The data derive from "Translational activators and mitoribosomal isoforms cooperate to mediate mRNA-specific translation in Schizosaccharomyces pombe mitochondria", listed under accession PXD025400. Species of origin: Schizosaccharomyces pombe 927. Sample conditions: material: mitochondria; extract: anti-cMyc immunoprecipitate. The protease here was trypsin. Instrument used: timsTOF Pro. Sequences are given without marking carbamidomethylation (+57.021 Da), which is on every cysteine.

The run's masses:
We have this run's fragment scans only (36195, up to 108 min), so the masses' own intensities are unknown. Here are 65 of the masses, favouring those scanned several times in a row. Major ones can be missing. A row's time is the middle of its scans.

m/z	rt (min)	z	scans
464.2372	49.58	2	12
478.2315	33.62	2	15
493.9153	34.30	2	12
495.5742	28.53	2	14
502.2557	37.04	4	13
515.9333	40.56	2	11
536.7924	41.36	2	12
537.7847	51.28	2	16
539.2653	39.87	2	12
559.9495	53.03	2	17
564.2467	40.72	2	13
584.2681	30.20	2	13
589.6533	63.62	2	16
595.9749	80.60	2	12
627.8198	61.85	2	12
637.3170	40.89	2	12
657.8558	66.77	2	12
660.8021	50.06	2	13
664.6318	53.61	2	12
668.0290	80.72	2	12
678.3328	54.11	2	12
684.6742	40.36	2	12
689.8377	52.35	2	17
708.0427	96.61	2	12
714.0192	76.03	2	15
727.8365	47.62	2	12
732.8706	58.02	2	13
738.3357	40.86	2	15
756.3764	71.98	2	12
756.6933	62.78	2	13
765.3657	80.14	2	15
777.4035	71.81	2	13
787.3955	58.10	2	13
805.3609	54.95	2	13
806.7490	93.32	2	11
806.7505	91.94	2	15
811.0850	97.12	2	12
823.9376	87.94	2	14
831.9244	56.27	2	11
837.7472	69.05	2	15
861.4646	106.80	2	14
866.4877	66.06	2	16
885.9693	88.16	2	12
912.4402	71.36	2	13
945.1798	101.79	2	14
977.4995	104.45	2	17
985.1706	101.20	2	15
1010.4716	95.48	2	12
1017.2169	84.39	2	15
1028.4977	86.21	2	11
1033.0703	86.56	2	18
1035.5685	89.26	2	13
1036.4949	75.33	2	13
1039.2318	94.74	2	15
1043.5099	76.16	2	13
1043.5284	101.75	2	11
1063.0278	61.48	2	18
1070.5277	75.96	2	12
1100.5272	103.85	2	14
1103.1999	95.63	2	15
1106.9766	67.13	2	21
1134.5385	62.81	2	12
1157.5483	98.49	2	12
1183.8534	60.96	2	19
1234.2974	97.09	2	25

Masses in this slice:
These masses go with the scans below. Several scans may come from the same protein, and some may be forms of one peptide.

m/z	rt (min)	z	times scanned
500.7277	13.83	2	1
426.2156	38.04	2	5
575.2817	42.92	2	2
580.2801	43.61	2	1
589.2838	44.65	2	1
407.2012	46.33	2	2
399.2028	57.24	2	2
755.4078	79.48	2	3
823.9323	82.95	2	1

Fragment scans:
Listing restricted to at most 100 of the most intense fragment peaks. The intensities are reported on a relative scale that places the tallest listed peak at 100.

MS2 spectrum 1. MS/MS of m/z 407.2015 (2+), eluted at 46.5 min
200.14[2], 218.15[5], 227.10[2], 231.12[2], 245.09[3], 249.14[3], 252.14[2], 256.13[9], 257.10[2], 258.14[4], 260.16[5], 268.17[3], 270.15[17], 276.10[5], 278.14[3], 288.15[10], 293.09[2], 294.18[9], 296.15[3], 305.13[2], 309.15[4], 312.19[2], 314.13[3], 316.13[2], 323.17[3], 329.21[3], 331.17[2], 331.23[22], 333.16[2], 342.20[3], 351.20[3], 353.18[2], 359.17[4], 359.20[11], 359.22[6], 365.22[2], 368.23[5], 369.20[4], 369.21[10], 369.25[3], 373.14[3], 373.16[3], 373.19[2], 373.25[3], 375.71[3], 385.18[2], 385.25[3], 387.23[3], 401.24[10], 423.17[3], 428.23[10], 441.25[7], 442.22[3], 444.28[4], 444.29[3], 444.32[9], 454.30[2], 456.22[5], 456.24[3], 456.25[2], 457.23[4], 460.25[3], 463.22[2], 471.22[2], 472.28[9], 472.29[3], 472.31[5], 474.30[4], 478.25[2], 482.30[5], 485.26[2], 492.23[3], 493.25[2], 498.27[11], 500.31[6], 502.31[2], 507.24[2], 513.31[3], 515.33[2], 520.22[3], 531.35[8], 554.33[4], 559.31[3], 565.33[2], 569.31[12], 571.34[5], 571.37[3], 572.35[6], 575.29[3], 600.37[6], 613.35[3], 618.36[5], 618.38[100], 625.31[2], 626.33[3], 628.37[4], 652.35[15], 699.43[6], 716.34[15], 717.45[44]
Sequences that fit:
#1 PM[Oxidation]AGFFK (50%)
Protein: Cytochrome b-c1 complex subunit 8 (qcr8, P50523), if the peptide is right
Labelled peaks:
mz,ion
245.09,b2
294.18,y2
316.13,b3
373.16,b4
441.25,y3
456.22,b5-CH4SO
492.23,a5
498.27,y4
520.22,b5
569.31,y5
716.34,y6

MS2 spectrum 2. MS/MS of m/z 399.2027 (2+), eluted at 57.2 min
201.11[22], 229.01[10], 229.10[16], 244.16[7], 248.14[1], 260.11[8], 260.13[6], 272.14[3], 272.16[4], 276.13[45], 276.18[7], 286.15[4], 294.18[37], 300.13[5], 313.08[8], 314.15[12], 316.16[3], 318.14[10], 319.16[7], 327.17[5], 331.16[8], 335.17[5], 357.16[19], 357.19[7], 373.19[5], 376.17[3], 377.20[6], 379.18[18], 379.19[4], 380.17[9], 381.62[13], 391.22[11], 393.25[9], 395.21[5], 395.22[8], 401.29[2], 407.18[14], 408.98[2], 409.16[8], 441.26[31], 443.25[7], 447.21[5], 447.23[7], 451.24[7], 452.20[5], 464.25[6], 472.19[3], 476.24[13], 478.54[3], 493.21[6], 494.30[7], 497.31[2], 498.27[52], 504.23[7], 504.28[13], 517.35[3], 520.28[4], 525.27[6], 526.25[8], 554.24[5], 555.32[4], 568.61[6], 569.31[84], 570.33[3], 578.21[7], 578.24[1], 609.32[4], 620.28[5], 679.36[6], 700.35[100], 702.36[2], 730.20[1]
Sequences that fit:
#1 PMAGFFK (95%)
Protein: Cytochrome b-c1 complex subunit 8 (qcr8, P50523)
Labelled peaks:
mz,ion
201.11,a2
229.10,b2
260.11,int(MAG)
272.14,a3
294.18,y2
357.16,b4
441.26,y3
476.24,a5
498.27,y4
504.23,b5
569.31,y5
700.35,y6

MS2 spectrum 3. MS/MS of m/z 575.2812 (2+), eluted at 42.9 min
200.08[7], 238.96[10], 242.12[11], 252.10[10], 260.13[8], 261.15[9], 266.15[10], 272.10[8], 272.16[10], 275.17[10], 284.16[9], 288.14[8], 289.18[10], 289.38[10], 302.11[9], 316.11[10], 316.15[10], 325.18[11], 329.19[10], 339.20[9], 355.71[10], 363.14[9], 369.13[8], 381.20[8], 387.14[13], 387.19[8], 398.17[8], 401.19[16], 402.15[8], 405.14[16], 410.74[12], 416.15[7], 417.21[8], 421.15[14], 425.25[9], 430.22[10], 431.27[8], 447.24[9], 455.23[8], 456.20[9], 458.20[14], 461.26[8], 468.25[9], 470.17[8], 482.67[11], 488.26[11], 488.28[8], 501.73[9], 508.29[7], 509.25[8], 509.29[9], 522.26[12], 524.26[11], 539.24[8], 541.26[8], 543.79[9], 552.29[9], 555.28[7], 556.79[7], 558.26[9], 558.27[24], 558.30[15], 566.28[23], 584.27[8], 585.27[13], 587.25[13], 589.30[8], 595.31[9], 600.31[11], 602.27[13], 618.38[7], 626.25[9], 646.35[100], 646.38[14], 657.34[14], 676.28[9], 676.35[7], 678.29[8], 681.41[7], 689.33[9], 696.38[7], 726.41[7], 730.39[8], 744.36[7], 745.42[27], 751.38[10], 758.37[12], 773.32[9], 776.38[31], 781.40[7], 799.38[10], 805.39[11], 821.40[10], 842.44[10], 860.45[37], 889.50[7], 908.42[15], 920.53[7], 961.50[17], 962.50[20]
Sequences that fit:
#1 GMTDVASQVNK (99%)
Protein: Bouquet formation protein 4 (bqt4, O60158)
Labelled peaks:
mz,ion
261.15,y2
272.10,b3-H2O
316.15,int(TDV)
387.14,b4-H2O
387.19,int(TDVA)
405.14,b4
488.28,y4
566.28,prec-H2O++
646.35,y6
745.42,y7
773.32,b8-NH3
842.44,y8-H2O
860.45,y8
961.50,y9
962.50,y9 isotope

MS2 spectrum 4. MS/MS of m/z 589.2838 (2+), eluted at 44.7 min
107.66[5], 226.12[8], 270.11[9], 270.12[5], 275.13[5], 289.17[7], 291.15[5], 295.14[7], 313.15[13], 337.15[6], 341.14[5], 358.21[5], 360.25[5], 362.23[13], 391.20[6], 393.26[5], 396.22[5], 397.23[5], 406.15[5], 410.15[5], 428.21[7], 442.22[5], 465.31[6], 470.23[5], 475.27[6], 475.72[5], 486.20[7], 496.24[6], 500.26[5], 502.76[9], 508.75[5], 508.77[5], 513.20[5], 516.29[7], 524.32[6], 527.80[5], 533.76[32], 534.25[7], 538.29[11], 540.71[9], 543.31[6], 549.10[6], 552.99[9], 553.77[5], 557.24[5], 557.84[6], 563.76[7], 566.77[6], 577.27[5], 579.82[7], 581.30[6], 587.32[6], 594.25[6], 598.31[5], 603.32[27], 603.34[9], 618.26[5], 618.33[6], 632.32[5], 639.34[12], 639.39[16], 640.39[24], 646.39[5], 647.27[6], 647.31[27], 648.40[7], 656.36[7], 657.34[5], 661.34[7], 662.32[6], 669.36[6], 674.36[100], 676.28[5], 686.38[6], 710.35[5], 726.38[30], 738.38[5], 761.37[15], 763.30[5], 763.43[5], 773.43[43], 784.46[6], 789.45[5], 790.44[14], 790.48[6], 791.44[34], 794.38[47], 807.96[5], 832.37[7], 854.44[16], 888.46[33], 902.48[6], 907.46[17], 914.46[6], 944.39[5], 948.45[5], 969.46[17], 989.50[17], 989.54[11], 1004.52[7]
Sequences that fit:
#1 GMTDVASQVNR (99%)
Protein: Bouquet formation protein 4 (bqt4, O60158)
Labelled peaks:
mz,ion
486.20,b5-H2O
516.29,y4
557.24,b6-H2O
603.32,y5
674.36,y6
773.43,y7
888.46,y8
989.50,y9

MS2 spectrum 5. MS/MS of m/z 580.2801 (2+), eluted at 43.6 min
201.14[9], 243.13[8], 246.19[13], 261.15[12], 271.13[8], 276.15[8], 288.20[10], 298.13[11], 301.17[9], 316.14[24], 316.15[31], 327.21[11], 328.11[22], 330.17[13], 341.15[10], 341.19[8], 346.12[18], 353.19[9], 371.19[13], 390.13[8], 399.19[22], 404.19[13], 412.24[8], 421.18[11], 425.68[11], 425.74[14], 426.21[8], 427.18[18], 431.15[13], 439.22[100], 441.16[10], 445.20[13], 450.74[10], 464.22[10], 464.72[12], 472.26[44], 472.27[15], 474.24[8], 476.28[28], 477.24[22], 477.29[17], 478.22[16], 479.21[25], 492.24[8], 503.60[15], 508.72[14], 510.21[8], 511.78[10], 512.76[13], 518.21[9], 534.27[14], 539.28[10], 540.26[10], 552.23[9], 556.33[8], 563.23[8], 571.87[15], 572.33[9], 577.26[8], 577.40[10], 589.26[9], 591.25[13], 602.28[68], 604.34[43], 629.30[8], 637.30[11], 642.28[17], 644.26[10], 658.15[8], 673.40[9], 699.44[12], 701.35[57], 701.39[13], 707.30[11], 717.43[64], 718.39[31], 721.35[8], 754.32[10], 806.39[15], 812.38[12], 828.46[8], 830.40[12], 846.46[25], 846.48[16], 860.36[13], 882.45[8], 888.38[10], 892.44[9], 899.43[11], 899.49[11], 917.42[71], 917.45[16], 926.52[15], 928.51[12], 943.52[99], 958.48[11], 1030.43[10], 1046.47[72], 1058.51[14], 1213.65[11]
Sequences that fit:
#1 LESEVYYEK (99%)
Protein: Bouquet formation protein 4 (bqt4, O60158)
Labelled peaks:
mz,ion
243.13,b2
316.15,int(SEV)
330.17,b3
426.21,int(VYY)
439.22,y3
479.21,int(SEVY)
540.26,b5-H2O
602.28,y4
701.35,y5
721.35,b6
812.38,y6-H2O
830.40,y6
917.42,y7
1046.47,y8

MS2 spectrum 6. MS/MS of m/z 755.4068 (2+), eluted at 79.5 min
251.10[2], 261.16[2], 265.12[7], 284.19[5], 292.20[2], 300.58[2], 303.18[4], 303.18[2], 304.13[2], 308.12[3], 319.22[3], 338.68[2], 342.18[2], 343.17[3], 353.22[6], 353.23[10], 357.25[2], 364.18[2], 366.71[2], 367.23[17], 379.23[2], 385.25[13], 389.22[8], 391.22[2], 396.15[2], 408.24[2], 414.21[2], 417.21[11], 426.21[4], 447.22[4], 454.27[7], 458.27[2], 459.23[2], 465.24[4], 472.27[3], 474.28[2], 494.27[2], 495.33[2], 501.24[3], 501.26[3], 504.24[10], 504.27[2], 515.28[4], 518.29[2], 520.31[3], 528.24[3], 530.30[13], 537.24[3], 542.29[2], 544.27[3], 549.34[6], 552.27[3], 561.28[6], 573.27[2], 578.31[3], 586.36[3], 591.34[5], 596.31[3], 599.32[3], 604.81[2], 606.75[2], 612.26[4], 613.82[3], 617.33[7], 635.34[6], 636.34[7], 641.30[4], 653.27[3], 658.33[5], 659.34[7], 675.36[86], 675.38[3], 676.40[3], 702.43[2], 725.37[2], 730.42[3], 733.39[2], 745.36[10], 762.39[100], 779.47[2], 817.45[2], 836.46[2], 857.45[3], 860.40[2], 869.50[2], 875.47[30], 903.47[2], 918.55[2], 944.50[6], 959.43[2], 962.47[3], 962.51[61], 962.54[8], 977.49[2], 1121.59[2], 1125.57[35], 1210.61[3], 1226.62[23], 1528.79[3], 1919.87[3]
Sequences that fit:
#1 GIITYSLSPFQQR (99%)
Protein: Cytochrome b-c1 complex subunit 8 (qcr8, P50523)
Labelled peaks:
mz,ion
265.12,int(TY)
284.19,b3
303.18,y2
357.25,a4
364.18,int(YSL)
367.23,b4-H2O
385.25,b4
414.21,y3-NH3
530.30,b5-H2O
561.28,y4-NH3
578.31,y4
604.81,y10-H2O++
613.82,y10++
617.33,b6-H2O
635.34,b6
658.33,y5-NH3
675.36,y5
730.42,b7-H2O
745.36,y6-NH3
762.39,y6
817.45,b8-H2O
857.45,y7-H2O
875.47,y7
944.50,y8-H2O
962.51,y8
1125.57,y9
1226.62,y10

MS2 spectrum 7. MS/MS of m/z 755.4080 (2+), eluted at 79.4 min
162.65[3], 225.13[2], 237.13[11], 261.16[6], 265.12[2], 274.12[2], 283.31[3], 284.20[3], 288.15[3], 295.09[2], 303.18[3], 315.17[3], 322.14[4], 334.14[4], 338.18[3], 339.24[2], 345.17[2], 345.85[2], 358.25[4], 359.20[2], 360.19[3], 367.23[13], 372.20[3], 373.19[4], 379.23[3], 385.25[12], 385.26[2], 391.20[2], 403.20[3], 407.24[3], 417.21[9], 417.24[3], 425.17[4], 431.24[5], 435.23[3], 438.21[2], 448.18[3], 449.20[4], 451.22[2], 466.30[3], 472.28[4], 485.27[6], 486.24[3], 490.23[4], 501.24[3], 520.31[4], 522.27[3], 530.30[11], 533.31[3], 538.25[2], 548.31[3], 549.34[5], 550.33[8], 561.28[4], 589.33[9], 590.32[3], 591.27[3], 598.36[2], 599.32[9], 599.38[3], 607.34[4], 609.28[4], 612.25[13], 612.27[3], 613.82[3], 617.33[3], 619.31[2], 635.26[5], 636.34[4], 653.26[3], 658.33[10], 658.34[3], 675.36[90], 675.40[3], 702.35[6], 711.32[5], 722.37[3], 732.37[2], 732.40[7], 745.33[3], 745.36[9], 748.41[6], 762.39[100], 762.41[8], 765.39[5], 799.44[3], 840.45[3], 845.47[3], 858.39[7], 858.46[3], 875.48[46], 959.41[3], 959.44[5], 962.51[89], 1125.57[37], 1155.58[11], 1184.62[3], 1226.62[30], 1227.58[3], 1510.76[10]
The same precursor as scan 6 and at about the same time. Shared peaks include scan 6's y2, y5, y6, y7, y8, y9, y10 and y10++.
Sequences that fit:
#1 GIITYSLSPFQQR (99%)
Protein: Cytochrome b-c1 complex subunit 8 (qcr8, P50523)
Labelled peaks:
mz,ion
237.13,int(TY-CO)
265.12,int(TY)
284.20,b3
288.15,int(SLS)
303.18,y2
367.23,b4-H2O
373.19,y6-NH3++
385.25,b4
431.24,y3
451.22,int(YSLS)
530.30,b5-H2O
548.31,b5
561.28,y4-NH3
613.82,y10++
617.33,b6-H2O
658.33,y5-NH3
675.36,y5
745.36,y6-NH3
748.41,b7
762.39,y6
875.48,y7
962.51,y8
1125.57,y9
1226.62,y10

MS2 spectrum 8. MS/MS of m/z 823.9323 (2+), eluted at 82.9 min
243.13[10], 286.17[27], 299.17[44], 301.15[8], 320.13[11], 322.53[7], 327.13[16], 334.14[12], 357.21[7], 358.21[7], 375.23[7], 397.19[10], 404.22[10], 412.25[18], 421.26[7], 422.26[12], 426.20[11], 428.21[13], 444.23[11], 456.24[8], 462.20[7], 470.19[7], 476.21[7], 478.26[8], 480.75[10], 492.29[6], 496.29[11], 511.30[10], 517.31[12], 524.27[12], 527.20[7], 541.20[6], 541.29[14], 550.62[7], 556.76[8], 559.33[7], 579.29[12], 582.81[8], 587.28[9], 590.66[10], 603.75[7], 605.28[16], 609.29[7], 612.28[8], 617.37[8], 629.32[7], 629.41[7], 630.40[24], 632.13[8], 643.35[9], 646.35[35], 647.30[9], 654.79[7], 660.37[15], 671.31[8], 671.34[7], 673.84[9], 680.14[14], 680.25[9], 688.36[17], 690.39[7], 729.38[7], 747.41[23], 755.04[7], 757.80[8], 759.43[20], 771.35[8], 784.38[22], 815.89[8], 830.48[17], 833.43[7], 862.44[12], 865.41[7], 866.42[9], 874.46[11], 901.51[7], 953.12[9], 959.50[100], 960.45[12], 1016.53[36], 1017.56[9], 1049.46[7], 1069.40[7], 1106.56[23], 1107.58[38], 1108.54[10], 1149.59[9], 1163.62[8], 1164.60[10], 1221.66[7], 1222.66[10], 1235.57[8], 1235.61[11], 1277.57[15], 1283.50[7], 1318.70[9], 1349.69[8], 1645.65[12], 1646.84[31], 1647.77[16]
Sequences that fit:
#1 AQVIEFPDGPATFVR (99%)
Protein: Bouquet formation protein 4 (bqt4, O60158)
Labelled peaks:
mz,ion
299.17,b3
404.22,y3-NH3
412.25,b4
421.26,y3
524.27,b5-NH3
541.29,b5
609.29,y11-H2O++
660.37,a6
671.34,b6-NH3
688.36,b6
690.39,y6
747.41,y7
862.44,y8
959.50,y9
1106.56,y10
1108.54,b11-NH3
1235.61,y11
Likely also present: SVVAQFDAAELITQR, charge 2, m/z 824.44; its peaks: b3 286.17, b4 357.21, y4 517.31, y5 630.40, y6 759.43, y7 830.48, y8 901.51, y9 1016.53

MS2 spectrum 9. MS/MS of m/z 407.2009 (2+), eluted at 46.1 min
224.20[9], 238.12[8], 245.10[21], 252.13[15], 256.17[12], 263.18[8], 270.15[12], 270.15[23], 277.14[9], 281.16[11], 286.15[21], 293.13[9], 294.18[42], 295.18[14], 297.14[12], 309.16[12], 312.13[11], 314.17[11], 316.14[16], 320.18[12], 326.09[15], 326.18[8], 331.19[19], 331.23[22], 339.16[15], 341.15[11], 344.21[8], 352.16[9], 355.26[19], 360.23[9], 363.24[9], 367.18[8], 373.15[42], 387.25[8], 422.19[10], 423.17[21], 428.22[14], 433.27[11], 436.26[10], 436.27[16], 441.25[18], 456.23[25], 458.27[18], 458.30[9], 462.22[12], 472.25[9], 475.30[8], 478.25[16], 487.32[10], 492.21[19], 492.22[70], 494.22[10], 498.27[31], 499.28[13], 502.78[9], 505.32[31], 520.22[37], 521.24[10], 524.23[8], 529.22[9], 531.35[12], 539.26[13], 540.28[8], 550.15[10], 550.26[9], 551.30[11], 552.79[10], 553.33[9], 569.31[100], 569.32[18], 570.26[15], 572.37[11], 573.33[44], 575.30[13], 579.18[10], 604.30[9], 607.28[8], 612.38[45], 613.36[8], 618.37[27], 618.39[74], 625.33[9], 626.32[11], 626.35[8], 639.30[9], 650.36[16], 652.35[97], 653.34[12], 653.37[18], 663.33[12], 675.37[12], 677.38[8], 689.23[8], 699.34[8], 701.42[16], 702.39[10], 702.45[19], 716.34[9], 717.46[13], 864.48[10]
Compared with scan 2, this peptide measures about 16.00 Da heavier. Shared peaks include that scan's y2, y3, y4 and y5. Moved by the same mass: scan 2's b2 to 245.10, b4 to 373.15, b5 to 520.22, y6 to 716.34.
Sequences that fit:
#1 PM[Oxidation]AGFFK (95%)
Protein: Cytochrome b-c1 complex subunit 8 (qcr8, P50523)
Labelled peaks:
mz,ion
245.10,b2
252.13,b3-CH4SO
294.18,y2
316.14,b3
373.15,b4
441.25,y3
456.23,b5-CH4SO
492.22,a5
498.27,y4
520.22,b5
569.31,y5
652.35,y6-CH4SO
716.34,y6

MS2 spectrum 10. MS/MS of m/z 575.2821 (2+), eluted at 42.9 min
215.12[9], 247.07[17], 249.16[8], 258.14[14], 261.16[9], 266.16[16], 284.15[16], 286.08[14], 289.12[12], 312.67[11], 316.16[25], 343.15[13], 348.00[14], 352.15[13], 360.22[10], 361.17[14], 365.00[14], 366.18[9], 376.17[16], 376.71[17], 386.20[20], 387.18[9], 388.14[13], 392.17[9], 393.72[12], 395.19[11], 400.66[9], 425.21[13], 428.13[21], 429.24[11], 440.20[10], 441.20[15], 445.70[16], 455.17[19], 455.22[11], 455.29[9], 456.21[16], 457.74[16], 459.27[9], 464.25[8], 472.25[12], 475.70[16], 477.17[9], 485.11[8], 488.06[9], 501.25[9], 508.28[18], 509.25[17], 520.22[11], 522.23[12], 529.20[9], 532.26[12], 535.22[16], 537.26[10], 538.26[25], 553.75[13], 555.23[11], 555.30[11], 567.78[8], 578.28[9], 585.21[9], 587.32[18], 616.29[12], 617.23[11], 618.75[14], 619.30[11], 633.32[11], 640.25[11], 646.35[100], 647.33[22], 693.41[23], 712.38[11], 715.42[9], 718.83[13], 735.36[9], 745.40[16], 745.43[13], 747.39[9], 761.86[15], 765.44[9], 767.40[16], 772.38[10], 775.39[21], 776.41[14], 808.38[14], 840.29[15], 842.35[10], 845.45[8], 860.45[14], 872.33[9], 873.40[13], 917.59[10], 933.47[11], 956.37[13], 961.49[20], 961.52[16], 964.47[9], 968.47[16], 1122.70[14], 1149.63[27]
The same precursor as scan 3 and at about the same time. Shared peaks include scan 3's y2, y6, y7, y8 and y9.
Sequences that fit:
#1 GMTDVASQVNK (90%)
Protein: Bouquet formation protein 4 (bqt4, O60158)
Labelled peaks:
mz,ion
261.16,y2
360.22,y3
472.25,y9-H2O++
538.26,y10-NH3++
646.35,y6
745.43,y7
860.45,y8
961.49,y9

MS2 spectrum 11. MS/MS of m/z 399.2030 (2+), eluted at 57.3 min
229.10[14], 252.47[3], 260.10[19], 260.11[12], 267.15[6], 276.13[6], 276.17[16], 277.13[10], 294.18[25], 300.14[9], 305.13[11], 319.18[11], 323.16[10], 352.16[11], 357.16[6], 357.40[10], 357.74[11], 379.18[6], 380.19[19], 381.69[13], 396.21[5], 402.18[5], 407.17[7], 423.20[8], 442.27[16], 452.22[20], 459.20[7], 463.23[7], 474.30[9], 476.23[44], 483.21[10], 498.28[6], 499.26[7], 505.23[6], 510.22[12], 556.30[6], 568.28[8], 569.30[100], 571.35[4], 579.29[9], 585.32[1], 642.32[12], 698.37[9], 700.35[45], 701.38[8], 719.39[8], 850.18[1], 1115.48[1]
The same precursor as scan 2 and at about the same time. The peaks in common include that scan's b2, b4, y2, y5 and y6.
Sequences that fit:
#1 PMAGFFK (98%)
Protein: Cytochrome b-c1 complex subunit 8 (qcr8, P50523)
Labelled peaks:
mz,ion
229.10,b2
276.13,int(AGF)
276.17,y2-H2O
294.18,y2
300.14,b3
352.16,int(GFF)
357.16,b4
407.17,int(MAGF)
423.20,int(AGFF)
569.30,y5
700.35,y6

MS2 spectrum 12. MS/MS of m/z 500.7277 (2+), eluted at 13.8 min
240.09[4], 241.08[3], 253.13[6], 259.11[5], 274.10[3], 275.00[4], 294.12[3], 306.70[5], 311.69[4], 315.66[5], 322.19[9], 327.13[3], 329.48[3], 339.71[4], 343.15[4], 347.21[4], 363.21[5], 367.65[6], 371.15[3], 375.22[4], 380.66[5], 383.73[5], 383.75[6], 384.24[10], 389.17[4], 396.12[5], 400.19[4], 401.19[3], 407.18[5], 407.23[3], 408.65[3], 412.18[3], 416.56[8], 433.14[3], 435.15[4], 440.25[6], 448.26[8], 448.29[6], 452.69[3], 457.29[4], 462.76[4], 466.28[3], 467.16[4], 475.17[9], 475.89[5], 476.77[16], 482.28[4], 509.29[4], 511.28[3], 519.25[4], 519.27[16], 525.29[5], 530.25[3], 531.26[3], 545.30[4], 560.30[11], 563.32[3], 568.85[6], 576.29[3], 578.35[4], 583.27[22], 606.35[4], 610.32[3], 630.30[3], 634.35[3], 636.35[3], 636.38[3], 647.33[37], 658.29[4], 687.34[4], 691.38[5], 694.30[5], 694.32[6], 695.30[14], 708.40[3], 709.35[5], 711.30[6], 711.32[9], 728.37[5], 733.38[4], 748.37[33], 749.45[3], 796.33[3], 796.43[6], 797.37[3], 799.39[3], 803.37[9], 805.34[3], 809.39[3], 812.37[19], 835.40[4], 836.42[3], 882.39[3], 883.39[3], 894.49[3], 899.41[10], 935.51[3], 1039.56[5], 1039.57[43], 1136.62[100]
Sequences that fit:
#1 TSTQNM[Oxidation]FR (90%)
Protein: Cytochrome b-c1 complex subunit 8 (qcr8, P50523)
Labelled peaks:
mz,ion
322.19,y2
519.27,y4-CH4SO
583.27,y4
647.33,y5-CH4SO
694.30,y5-NH3
711.32,y5
748.37,y6-CH4SO
812.37,y6
882.39,y7-NH3
883.39,y7-NH3 isotope
899.41,y7

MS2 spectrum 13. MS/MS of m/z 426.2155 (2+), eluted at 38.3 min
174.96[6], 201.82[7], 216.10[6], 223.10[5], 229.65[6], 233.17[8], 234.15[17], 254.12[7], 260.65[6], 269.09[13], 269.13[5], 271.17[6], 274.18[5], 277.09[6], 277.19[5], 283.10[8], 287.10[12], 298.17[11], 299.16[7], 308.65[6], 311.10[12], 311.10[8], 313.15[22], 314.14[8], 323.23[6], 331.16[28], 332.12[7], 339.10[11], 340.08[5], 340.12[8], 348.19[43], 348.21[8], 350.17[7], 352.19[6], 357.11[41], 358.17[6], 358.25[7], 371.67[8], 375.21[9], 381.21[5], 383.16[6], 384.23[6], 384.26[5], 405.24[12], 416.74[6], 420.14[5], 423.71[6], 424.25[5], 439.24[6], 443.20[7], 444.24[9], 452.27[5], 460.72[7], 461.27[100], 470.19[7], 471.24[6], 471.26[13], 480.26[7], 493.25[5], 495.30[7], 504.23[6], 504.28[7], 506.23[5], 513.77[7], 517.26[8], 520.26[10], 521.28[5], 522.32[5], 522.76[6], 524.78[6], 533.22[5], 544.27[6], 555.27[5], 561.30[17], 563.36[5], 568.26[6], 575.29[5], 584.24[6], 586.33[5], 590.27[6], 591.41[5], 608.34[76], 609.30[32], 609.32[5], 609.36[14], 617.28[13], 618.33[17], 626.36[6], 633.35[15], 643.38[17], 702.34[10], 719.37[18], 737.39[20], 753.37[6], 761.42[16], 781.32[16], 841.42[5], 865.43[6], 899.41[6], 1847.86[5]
Sequences that fit:
#1 NEFLNSK (99%)
Protein: Cytochrome b-c1 complex subunit 8 (qcr8, P50523)
Labelled peaks:
mz,ion
216.10,a2
234.15,y2
331.16,y3-NH3
348.19,y3
444.24,y4-NH3
461.27,y4
608.34,y5
719.37,y6-H2O
737.39,y6

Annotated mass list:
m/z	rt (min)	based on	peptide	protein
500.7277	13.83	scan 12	TSTQNM[Oxidation]FR	qcr8
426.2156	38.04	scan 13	NEFLNSK	qcr8
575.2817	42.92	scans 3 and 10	GMTDVASQVNK	bqt4
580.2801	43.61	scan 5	LESEVYYEK	bqt4
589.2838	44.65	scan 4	GMTDVASQVNR	bqt4
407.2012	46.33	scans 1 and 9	PM[Oxidation]AGFFK	qcr8
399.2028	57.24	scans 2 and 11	PMAGFFK	qcr8
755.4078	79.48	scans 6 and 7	GIITYSLSPFQQR	qcr8
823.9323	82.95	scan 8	AQVIEFPDGPATFVR	bqt4

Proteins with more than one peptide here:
- Scans 2, 6, 7, 9, 11, 12 and 13: 4 peptides of Cytochrome b-c1 complex subunit 8 (qcr8, P50523). These scans cover residues 24-51 and 78-84 of its 92 residues. Scan 1 may belong here too.
- Scans 3, 4, 5, 8 and 10: 4 peptides of Bouquet formation protein 4 (bqt4, O60158). These scans cover residues 34-48, 289-310 and 401-409 of its 432 residues.